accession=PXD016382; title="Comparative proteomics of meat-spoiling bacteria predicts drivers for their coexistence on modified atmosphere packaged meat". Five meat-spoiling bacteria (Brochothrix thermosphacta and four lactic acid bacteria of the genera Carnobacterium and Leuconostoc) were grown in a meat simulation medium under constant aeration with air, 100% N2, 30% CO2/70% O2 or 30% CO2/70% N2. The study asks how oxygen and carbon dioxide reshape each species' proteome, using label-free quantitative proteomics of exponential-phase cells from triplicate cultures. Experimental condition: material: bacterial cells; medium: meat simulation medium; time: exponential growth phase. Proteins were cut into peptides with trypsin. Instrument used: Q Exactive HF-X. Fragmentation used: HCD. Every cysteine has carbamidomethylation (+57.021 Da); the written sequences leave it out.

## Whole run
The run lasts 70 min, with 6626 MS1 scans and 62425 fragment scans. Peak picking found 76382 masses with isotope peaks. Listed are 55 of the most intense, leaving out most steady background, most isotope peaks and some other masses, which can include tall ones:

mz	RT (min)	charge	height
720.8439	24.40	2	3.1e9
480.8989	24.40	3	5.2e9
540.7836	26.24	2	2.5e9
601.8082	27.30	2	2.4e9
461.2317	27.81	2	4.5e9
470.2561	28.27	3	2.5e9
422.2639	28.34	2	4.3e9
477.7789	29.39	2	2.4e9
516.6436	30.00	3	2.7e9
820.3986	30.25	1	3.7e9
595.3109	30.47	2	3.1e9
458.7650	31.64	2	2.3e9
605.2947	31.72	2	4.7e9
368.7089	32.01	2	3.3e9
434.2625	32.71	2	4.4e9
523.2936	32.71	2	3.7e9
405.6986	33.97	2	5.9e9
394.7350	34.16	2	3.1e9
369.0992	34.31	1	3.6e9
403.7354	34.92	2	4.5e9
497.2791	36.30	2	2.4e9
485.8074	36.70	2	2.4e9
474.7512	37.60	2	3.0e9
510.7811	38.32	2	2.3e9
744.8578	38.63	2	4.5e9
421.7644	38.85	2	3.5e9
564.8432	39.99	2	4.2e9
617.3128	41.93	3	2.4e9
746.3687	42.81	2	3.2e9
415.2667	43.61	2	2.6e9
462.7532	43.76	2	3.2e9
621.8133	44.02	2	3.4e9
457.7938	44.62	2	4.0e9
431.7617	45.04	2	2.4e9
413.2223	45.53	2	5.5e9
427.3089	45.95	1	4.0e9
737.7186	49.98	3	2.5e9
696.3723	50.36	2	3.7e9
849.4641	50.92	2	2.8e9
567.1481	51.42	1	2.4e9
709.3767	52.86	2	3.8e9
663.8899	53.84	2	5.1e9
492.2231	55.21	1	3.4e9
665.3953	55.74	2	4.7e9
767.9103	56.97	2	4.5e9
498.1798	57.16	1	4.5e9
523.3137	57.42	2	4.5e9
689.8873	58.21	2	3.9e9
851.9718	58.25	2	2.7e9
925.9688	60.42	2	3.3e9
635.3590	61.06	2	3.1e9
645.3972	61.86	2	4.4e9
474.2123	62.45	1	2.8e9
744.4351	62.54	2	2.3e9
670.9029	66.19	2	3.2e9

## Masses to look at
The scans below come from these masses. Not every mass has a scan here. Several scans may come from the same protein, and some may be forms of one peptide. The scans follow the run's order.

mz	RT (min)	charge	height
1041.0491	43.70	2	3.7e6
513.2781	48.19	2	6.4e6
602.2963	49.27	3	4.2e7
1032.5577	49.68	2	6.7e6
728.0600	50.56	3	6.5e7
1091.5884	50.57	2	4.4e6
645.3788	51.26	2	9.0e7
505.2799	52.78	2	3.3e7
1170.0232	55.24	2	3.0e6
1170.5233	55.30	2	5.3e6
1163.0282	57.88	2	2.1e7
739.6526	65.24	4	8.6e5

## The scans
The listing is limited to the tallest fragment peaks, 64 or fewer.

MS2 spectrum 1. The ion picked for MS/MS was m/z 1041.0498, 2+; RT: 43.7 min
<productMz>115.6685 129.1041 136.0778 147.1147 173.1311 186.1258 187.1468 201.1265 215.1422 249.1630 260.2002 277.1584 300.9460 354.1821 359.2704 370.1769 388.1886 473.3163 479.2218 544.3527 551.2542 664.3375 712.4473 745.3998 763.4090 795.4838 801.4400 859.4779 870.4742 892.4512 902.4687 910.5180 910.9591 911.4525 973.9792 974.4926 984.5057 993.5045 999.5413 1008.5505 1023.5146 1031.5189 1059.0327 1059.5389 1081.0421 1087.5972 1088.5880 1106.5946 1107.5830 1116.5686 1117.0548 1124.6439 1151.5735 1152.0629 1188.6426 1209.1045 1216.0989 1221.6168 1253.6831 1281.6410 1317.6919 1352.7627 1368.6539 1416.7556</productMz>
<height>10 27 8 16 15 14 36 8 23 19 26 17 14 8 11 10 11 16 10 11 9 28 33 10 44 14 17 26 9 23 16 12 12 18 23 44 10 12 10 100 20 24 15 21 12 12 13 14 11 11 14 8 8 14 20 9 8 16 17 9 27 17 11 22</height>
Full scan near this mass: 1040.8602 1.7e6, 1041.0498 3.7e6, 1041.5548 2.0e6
Possible peptides:
- IYSDGKVETIDM[Oxidation]PAANVLK via the M+1 peak | secure, 99%
Interpreted peaks: 147.1147 [y1], 260.2002 [y2], 359.2704 [y3], 473.3163 [y4], 544.3527 [y5], 712.4473 [y7], 859.4779 [y8], 1087.5972 [y10], 1188.6426 [y11], 1317.6919 [y12], 1416.7556 [y13], 801.4400 [y15(2+)], 902.4687 [y17(2+)], 277.1584 [b2], 479.2218 [b4], 664.3375 [b6], 763.4090 [b7], 892.4512 [b8], 993.5045 [b9], 1106.5946 [b10], 1221.6168 [b11], 1368.6539 [b12], 910.9591 [b17(2+)], 129.1041 [y1-H2O], 795.4838 [y8-CH4SO], 910.5180 [y9-CH4SO], 1124.6439 [y11-CH4SO], 1253.6831 [y12-CH4SO], 1352.7627 [y13-CH4SO], 870.4742 [y17-CH4SO(2+)], 745.3998 [b7-H2O], 1088.5880 [b10-H2O], 249.1630 [a2], 1008.5505 [precursor-CH4SO(2+)], 186.1258 [internal-GK], 187.1468 [internal-TI-CO], 215.1422 [internal-TI], 354.1821 [internal-PAAN], 388.1886 [internal-SDGK], 136.0778 [imm(Y)], 911.4525 [b17(2+)+i]

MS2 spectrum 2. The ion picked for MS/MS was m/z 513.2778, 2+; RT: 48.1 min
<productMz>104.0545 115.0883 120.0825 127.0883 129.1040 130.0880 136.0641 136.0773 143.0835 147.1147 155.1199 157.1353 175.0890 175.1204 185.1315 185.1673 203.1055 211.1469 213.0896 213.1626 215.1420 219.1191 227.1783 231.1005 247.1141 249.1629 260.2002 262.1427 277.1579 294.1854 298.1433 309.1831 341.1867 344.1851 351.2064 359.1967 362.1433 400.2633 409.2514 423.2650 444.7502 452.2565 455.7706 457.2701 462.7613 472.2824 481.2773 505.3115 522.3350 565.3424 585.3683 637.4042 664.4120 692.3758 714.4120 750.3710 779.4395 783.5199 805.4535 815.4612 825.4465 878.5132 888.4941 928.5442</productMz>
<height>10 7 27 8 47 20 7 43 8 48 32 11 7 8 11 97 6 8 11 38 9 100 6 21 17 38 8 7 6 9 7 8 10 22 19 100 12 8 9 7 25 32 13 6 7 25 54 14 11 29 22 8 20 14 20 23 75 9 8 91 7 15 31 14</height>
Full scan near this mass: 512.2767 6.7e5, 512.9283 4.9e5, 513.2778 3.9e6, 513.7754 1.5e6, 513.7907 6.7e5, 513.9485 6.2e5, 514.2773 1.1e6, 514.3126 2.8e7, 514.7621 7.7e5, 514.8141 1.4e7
Possible peptides:
- M[Oxidation]VDVLTGFK | secure, 99%
Interpreted peaks: 147.1147 [y1], 294.1854 [y2], 351.2064 [y3], 452.2565 [y4], 565.3424 [y5], 664.4120 [y6], 779.4395 [y7], 878.5132 [y8], 247.1141 [b2], 362.1433 [b3], 129.1040 [y1-H2O], 130.0880 [y1-NH3], 277.1579 [y2-NH3], 298.1433 [b3-CH4SO], 219.1191 [a2], 481.2773 [precursor-CH4SO(2+)], 104.0545 [imm(M)], 120.0825 [imm(F)]

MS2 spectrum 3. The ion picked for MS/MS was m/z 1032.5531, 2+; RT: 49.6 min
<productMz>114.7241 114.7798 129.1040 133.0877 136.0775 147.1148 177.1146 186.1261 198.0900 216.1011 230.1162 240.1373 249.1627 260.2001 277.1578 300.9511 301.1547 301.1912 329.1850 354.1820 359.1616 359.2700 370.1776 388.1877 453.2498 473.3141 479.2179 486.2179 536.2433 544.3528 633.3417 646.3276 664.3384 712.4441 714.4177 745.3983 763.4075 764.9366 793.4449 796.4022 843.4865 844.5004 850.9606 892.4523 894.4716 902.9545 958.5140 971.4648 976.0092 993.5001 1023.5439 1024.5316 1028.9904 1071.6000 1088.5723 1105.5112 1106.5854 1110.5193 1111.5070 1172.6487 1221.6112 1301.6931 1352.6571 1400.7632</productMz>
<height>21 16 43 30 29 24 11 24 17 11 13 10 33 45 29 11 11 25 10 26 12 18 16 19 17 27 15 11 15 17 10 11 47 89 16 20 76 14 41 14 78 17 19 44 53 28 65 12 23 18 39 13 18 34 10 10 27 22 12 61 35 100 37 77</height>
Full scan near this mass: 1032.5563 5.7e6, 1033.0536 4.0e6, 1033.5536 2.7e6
Possible peptides:
- IYSDGKVETIDMPAANVLK | secure, 99%
Interpreted peaks: 147.1148 [y1], 260.2001 [y2], 359.2700 [y3], 473.3141 [y4], 544.3528 [y5], 712.4441 [y7], 843.4865 [y8], 958.5140 [y9], 1071.6000 [y10], 1172.6487 [y11], 1301.6931 [y12], 1400.7632 [y13], 764.9366 [y14(2+)], 793.4449 [y15(2+)], 850.9606 [y16(2+)], 894.4716 [y17(2+)], 976.0092 [y18(2+)], 277.1578 [b2], 479.2179 [b4], 536.2433 [b5], 664.3384 [b6], 763.4075 [b7], 892.4523 [b8], 993.5001 [b9], 1106.5854 [b10], 1221.6112 [b11], 1352.6571 [b12], 796.4022 [b15(2+)], 902.9545 [b17(2+)], 129.1040 [y1-H2O], 646.3276 [b6-H2O], 745.3983 [b7-H2O], 1088.5723 [b10-H2O], 249.1627 [a2], 1023.5439 [precursor-H2O(2+)], 186.1261 [internal-GK], 240.1373 [internal-PAA], 301.1547 [internal-DGK], 354.1820 [internal-PAAN], 388.1877 [internal-SDGK], 453.2498 [internal-PAANV], 136.0775 [imm(Y)]

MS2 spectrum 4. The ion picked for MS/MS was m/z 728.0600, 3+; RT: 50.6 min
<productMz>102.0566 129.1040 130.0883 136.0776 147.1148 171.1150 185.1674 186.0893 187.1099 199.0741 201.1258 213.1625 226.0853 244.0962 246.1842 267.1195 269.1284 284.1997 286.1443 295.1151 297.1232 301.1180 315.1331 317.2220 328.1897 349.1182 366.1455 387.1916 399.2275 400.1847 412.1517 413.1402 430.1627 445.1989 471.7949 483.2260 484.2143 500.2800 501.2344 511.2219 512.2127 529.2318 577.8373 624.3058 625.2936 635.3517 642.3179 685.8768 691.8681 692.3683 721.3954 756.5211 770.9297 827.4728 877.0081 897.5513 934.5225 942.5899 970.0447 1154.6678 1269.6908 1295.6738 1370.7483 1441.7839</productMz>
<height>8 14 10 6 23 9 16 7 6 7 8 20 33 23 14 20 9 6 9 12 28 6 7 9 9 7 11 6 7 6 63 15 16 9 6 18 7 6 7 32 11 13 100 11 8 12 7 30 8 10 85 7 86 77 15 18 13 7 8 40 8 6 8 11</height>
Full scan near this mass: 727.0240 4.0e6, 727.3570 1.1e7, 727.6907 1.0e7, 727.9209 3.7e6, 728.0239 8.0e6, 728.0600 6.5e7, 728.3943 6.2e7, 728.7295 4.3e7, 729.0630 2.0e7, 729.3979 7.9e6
Possible peptides:
- ENADVLVATDPDADRLGIAVK | secure, 99%
Interpreted peaks: 147.1148 [y1], 246.1842 [y2], 317.2220 [y3], 756.5211 [y7], 942.5899 [y9], 471.7949 [y9(2+)], 1154.6678 [y11], 577.8373 [y11(2+)], 1269.6908 [y12], 635.3517 [y12(2+)], 1370.7483 [y13], 685.8768 [y13(2+)], 1441.7839 [y14], 721.3954 [y14(2+)], 770.9297 [y15(2+)], 827.4728 [y16(2+)], 877.0081 [y17(2+)], 934.5225 [y18(2+)], 970.0447 [y19(2+)], 244.0962 [b2], 315.1331 [b3], 430.1627 [b4], 529.2318 [b5], 642.3179 [b6], 129.1040 [y1-H2O], 130.0883 [y1-NH3], 226.0853 [b2-H2O], 297.1232 [b3-H2O], 412.1517 [b4-H2O], 413.1402 [b4-NH3], 511.2219 [b5-H2O], 624.3058 [b6-H2O], 625.2936 [b6-NH3], 102.0566 [a1], 501.2344 [a5], 171.1150 [internal-VA], 185.1674 [internal-VL-CO], 186.0893 [internal-NA], 213.1625 [internal-VL], 284.1997 [internal-LVA], 286.1443 [internal-ADV], 301.1180 [internal-NAD], 328.1897 [internal-DVL], 387.1916 [internal-VATD], 399.2275 [internal-ADVL], 400.1847 [internal-NADV]

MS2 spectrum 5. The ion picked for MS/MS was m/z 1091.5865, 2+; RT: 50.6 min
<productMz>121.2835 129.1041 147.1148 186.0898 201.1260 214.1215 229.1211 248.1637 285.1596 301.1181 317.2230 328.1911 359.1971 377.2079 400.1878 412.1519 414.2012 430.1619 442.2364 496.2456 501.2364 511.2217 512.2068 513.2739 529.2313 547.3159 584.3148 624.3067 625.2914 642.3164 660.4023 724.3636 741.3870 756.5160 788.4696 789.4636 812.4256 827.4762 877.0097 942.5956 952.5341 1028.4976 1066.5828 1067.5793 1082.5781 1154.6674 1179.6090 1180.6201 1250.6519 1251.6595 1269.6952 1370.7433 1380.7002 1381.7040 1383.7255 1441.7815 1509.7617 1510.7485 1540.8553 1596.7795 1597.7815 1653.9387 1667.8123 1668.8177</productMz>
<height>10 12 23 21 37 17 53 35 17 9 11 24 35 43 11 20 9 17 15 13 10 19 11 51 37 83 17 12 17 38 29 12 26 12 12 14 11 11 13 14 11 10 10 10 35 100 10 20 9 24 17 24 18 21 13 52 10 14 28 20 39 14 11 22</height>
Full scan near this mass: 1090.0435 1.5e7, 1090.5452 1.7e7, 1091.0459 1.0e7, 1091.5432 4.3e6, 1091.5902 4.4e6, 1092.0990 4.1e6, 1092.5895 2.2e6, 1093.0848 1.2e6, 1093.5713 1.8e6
Same neutral mass as scan 4, in a different charge state and at about the same time. The peaks in common include that scan's y3, y7, y11, y12, y13, y14, y16(2+) and y17(2+).
Possible peptides:
- ENADVLVATDPDADRLGIAVK | secure, 99%
Interpreted peaks: 147.1148 [y1], 317.2230 [y3], 756.5160 [y7], 1154.6674 [y11], 1269.6952 [y12], 1370.7433 [y13], 1441.7815 [y14], 1540.8553 [y15], 1653.9387 [y16], 827.4762 [y16(2+)], 877.0097 [y17(2+)], 430.1619 [b4], 529.2313 [b5], 642.3164 [b6], 741.3870 [b7], 812.4256 [b8], 1028.4976 [b10], 129.1041 [y1-H2O], 412.1519 [b4-H2O], 511.2217 [b5-H2O], 512.2068 [b5-NH3], 624.3067 [b6-H2O], 625.2914 [b6-NH3], 724.3636 [b7-NH3], 501.2364 [a5], 1082.5781 [precursor-H2O(2+)], 186.0898 [internal-NA], 301.1181 [internal-NAD], 400.1878 [internal-NADV]
Probably mixed in: DIVNAASEEANNYQIGIETK [z=2] - 229.1211 [b2], 248.1637 [y2], 328.1911 [b3], 377.2079 [y3], 442.2364 [b4], 513.2739 [b5], 547.3159 [y5], 584.3148 [b6], 660.4023 [y6], 1179.6090 [y10], 1250.6519 [y11]

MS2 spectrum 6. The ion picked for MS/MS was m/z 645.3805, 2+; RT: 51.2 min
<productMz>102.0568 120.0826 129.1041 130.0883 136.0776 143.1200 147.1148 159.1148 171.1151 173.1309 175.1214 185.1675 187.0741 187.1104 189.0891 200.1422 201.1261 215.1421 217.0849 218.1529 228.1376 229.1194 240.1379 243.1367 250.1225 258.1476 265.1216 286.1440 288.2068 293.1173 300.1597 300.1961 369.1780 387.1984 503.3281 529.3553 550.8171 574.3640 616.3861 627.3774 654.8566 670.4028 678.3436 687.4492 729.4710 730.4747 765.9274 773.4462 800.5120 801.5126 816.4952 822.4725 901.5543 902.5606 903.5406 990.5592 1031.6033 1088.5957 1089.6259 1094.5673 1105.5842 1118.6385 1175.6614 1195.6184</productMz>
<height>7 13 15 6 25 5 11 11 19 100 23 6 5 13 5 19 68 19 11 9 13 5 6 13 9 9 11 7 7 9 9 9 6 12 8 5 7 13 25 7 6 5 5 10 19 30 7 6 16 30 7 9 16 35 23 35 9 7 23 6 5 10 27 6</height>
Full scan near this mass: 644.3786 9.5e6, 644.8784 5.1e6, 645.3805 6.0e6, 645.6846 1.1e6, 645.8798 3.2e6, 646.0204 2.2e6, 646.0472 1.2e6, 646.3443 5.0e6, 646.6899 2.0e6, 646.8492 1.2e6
Possible peptides:
- SIVSSELATAIAK | secure, 99%
Interpreted peaks: 147.1148 [y1], 218.1529 [y2], 503.3281 [y5], 574.3640 [y6], 687.4492 [y7], 816.4952 [y8], 990.5592 [y10], 1089.6259 [y11], 201.1261 [b2], 300.1961 [b3], 129.1041 [y1-H2O], 130.0883 [y1-NH3], 200.1422 [y2-H2O], 173.1309 [a2], 102.0568 [imm(E)]
Probably mixed in: IGSETALSQIIR [z=2] - 171.1151 [b2], 175.1214 [y1], 258.1476 [b3], 288.2068 [y2], 529.3553 [y4], 616.3861 [y5], 729.4710 [y6], 800.5120 [y7], 901.5543 [y8]

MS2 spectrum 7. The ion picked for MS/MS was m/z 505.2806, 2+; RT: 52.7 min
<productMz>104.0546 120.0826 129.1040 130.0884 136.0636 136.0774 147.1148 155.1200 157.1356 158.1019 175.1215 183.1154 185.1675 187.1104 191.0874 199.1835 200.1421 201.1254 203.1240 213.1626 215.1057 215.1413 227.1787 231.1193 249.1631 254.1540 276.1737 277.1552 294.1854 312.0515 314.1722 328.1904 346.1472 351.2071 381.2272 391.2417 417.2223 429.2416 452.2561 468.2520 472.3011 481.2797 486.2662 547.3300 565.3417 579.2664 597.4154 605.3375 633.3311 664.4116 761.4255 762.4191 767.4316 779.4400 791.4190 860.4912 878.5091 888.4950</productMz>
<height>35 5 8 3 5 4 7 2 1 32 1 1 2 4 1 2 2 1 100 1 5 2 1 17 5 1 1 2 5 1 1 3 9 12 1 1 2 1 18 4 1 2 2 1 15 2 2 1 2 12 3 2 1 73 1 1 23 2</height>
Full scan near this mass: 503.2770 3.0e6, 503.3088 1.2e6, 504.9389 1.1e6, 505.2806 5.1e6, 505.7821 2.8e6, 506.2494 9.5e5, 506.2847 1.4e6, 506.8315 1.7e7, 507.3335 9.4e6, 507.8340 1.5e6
Relative to scan 2, this peptide measures about 15.99 Da lighter. Shared peaks include that scan's y1, y2, y3, y4, y5, y6, y7 and y8. Shifted by that mass: scan 2's b2 to 231.1193, b3 to 346.1472.
Possible peptides:
- MVDVLTGFK | secure, 99%
Interpreted peaks: 147.1148 [y1], 294.1854 [y2], 351.2071 [y3], 452.2561 [y4], 565.3417 [y5], 664.4116 [y6], 779.4400 [y7], 878.5091 [y8], 231.1193 [b2], 346.1472 [b3], 129.1040 [y1-H2O], 130.0884 [y1-NH3], 276.1737 [y2-H2O], 277.1552 [y2-NH3], 547.3300 [y5-H2O], 761.4255 [y7-H2O], 762.4191 [y7-NH3], 860.4912 [y8-H2O], 203.1240 [a2], 185.1675 [internal-VL-CO], 187.1104 [internal-VD-CO], 213.1626 [internal-VL], 215.1057 [internal-VD], 215.1413 [internal-LT], 328.1904 [internal-DVL], 429.2416 [internal-DVLT], 104.0546 [imm(M)], 120.0826 [imm(F)]

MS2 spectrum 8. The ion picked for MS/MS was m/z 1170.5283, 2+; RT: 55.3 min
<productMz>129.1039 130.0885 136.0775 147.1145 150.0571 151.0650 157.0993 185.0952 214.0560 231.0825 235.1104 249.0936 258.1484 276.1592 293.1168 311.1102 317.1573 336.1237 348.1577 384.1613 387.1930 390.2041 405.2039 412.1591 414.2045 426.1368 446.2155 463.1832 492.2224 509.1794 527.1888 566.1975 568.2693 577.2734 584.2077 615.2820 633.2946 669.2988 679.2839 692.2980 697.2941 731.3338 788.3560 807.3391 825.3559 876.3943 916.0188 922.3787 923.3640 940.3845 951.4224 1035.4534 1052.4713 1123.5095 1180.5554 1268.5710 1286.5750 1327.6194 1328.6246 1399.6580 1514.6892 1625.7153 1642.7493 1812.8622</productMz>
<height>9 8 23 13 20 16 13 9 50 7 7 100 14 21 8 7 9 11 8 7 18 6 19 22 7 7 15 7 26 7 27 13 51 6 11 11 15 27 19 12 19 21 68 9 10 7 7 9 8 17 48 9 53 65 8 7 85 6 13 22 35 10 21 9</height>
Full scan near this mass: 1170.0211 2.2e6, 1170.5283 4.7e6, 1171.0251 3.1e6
Possible peptides:
- TM[Oxidation]YDGLQDIYATYGYYEEK via the M+1 peak | secure, 99%
Interpreted peaks: 147.1145 [y1], 276.1592 [y2], 405.2039 [y3], 568.2693 [y4], 731.3338 [y5], 788.3560 [y6], 951.4224 [y7], 1052.4713 [y8], 1123.5095 [y9], 1286.5750 [y10], 1399.6580 [y11], 1514.6892 [y12], 1642.7493 [y13], 1812.8622 [y15], 249.0936 [b2], 412.1591 [b3], 527.1888 [b4], 584.2077 [b5], 697.2941 [b6], 825.3559 [b7], 940.3845 [b8], 129.1039 [y1-H2O], 130.0885 [y1-NH3], 258.1484 [y2-H2O], 387.1930 [y3-H2O], 1268.5710 [y10-H2O], 1625.7153 [y13-NH3], 185.0952 [b2-CH4SO], 231.0825 [b2-H2O], 348.1577 [b3-CH4SO], 509.1794 [b4-H2O], 566.1975 [b5-H2O], 633.2946 [b6-CH4SO], 679.2839 [b6-H2O], 807.3391 [b7-H2O], 922.3787 [b8-H2O], 923.3640 [b8-NH3], 1035.4534 [b9-H2O], 384.1613 [a3], 669.2988 [a6], 235.1104 [internal-YA], 293.1168 [internal-YE], 311.1102 [internal-M[Oxidation]Y], 336.1237 [internal-YDG], 414.2045 [internal-DGLQ], 426.1368 [internal-M[Oxidation]YD], 136.0775 [imm(Y)]

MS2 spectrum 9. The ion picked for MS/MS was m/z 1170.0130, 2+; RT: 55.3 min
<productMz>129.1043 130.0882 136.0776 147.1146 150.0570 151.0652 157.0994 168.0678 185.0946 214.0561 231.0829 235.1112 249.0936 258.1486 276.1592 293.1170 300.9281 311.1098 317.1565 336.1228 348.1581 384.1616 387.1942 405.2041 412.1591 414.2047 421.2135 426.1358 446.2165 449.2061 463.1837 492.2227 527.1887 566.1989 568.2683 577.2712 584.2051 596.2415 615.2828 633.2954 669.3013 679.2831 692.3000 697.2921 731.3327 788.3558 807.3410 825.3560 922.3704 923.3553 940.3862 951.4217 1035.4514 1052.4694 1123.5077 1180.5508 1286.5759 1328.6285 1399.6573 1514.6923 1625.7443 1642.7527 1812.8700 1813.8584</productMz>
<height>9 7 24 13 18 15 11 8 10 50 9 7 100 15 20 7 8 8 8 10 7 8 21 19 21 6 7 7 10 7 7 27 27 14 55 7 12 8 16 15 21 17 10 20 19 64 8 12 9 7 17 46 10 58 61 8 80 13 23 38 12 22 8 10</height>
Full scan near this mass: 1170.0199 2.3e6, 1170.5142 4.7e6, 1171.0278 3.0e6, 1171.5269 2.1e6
Possible peptides:
- TM[Oxidation]YDGLQDIYATYGYYEEK | probable, 90%
Interpreted peaks: 147.1146 [y1], 276.1592 [y2], 405.2041 [y3], 568.2683 [y4], 731.3327 [y5], 788.3558 [y6], 951.4217 [y7], 1052.4694 [y8], 1123.5077 [y9], 1286.5759 [y10], 1399.6573 [y11], 1514.6923 [y12], 1642.7527 [y13], 1812.8700 [y15], 249.0936 [b2], 412.1591 [b3], 527.1887 [b4], 584.2051 [b5], 697.2921 [b6], 825.3560 [b7], 940.3862 [b8], 129.1043 [y1-H2O], 130.0882 [y1-NH3], 258.1486 [y2-H2O], 387.1942 [y3-H2O], 185.0946 [b2-CH4SO], 231.0829 [b2-H2O], 348.1581 [b3-CH4SO], 566.1989 [b5-H2O], 633.2954 [b6-CH4SO], 679.2831 [b6-H2O], 807.3410 [b7-H2O], 922.3704 [b8-H2O], 923.3553 [b8-NH3], 1035.4514 [b9-H2O], 384.1616 [a3], 669.3013 [a6], 235.1112 [internal-YA], 293.1170 [internal-YE], 311.1098 [internal-M[Oxidation]Y], 336.1228 [internal-YDG], 414.2047 [internal-DGLQ], 426.1358 [internal-M[Oxidation]YD], 449.2061 [internal-YDGL], 136.0776 [imm(Y)], 1813.8584 [y15+i]

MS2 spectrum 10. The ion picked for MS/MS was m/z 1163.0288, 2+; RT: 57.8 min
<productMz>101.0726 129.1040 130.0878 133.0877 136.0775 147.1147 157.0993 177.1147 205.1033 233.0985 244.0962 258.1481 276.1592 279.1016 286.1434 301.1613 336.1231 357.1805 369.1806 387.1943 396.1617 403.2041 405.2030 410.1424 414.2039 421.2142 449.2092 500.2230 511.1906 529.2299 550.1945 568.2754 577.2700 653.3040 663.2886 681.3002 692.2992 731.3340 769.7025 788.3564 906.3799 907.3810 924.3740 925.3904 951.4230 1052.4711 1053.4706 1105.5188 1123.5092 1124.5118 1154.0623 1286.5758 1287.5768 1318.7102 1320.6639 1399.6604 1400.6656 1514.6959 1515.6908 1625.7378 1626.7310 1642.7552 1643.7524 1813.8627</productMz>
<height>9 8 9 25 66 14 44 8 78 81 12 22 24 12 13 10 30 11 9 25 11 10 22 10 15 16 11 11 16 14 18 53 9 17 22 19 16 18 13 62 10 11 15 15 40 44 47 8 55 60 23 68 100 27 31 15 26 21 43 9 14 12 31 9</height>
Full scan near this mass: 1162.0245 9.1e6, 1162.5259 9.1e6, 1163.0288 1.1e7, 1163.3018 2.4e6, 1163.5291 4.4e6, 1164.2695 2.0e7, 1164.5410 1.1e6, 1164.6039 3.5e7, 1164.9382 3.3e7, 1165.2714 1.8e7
Possible peptides:
- TMYDGLQDIYATYGYYEEK via the M+2 peak | secure, 99%
Interpreted peaks: 147.1147 [y1], 276.1592 [y2], 405.2030 [y3], 731.3340 [y5], 788.3564 [y6], 951.4230 [y7], 1052.4711 [y8], 1123.5092 [y9], 1286.5758 [y10], 1399.6604 [y11], 1514.6959 [y12], 1642.7552 [y13], 233.0985 [b2], 396.1617 [b3], 511.1906 [b4], 681.3002 [b6], 129.1040 [y1-H2O], 130.0878 [y1-NH3], 258.1481 [y2-H2O], 387.1943 [y3-H2O], 663.2886 [b6-H2O], 906.3799 [b8-H2O], 205.1033 [a2], 653.3040 [a6], 244.0962 [internal-QD], 279.1016 [internal-YD], 286.1434 [internal-DGL], 336.1231 [internal-YDG], 357.1805 [internal-LQD], 410.1424 [internal-MYD], 414.2039 [internal-DGLQ], 449.2092 [internal-YDGL], 101.0726 [imm(Q)], 136.0775 [imm(Y)], 907.3810 [b8-H2O+i], 1053.4706 [y8+i], 1124.5118 [y9+i], 1287.5768 [y10+i], 1400.6656 [y11+i], 1515.6908 [y12+i], 1643.7524 [y13+i]

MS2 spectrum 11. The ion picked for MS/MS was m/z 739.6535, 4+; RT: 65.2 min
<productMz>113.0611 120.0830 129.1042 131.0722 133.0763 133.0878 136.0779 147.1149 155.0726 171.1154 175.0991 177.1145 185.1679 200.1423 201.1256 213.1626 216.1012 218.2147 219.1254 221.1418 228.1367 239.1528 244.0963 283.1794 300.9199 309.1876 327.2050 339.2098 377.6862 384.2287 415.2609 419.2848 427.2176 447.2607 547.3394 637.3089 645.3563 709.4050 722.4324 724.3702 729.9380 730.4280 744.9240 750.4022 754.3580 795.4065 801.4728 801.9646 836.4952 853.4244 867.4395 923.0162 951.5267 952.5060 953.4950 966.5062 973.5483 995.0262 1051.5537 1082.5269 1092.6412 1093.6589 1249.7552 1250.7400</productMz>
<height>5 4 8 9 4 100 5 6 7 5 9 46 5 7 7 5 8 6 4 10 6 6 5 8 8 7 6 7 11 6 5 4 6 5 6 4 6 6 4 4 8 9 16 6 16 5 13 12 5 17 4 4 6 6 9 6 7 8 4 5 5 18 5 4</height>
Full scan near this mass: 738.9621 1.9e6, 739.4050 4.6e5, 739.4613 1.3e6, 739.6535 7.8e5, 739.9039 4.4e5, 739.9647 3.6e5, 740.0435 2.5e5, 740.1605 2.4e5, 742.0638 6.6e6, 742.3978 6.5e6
Possible peptides:
- VPAGHYEVLSGN[Deamidated]QIASLMLHYLLTAQK via the M+1 peak | favoured, 70%
- VPAGHYEVLSGNQ[Deamidated]IASLMLHYLLTAQK via the M+1 peak | outside chance, 20%
Interpreted peaks (best match): 147.1149 [y1], 447.2607 [y4], 836.4952 [y7], 973.5483 [y8], 709.4050 [y12(2+)], 744.9240 [y13(2+)], 801.4728 [y14(2+)], 923.0162 [y16(2+)], 951.5267 [y17(2+)], 995.0262 [y18(2+)], 1051.5537 [y19(2+)], 952.5060 [y26(3+)], 754.3580 [b7], 377.6862 [b7(2+)], 853.4244 [b8], 427.2176 [b8(2+)], 966.5062 [b9], 129.1042 [y1-H2O], 136.0779 [imm(Y)]

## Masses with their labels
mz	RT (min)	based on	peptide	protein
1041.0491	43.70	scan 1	IYSDGKVETIDM[Oxidation]PAANVLK via the M+1 peak	Phosphoglucomutase (A0AAW9K4Y3)
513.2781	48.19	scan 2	M[Oxidation]VDVLTGFK	Phosphoglucomutase (A0AAW9K4Y3)
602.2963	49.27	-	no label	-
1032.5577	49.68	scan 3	IYSDGKVETIDMPAANVLK	Phosphoglucomutase (A0AAW9K4Y3)
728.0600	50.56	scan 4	ENADVLVATDPDADRLGIAVK	Phosphoglucomutase (A0AAW9K4Y3)
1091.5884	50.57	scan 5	ENADVLVATDPDADRLGIAVK	Phosphoglucomutase (A0AAW9K4Y3)
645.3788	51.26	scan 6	SIVSSELATAIAK	Phosphoglucomutase (A0AAW9K4Y3)
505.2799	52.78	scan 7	MVDVLTGFK	Phosphoglucomutase (A0AAW9K4Y3)
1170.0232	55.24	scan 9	TM[Oxidation]YDGLQDIYATYGYYEEK	Phosphoglucomutase (A0AAW9K4Y3)
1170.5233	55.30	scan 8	TM[Oxidation]YDGLQDIYATYGYYEEK via the M+1 peak	Phosphoglucomutase (A0AAW9K4Y3)
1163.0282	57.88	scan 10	TMYDGLQDIYATYGYYEEK via the M+2 peak	Phosphoglucomutase (A0AAW9K4Y3)
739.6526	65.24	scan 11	VPAGHYEVLSGN[Deamidated]QIASLMLHYLLTAQK via the M+1 peak (uncertain)	Phosphoglucomutase (A0AAW9K4Y3)

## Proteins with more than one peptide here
- Scans 1, 2, 3, 4, 5, 6, 7, 8, 9, 10 and 11: 6 peptides of Phosphoglucomutase (RAK27_08770, A0AAW9K4Y3). These scans cover residues 296-343, 357-369, 375-383, 441-459 and 506-524 of its 575 residues.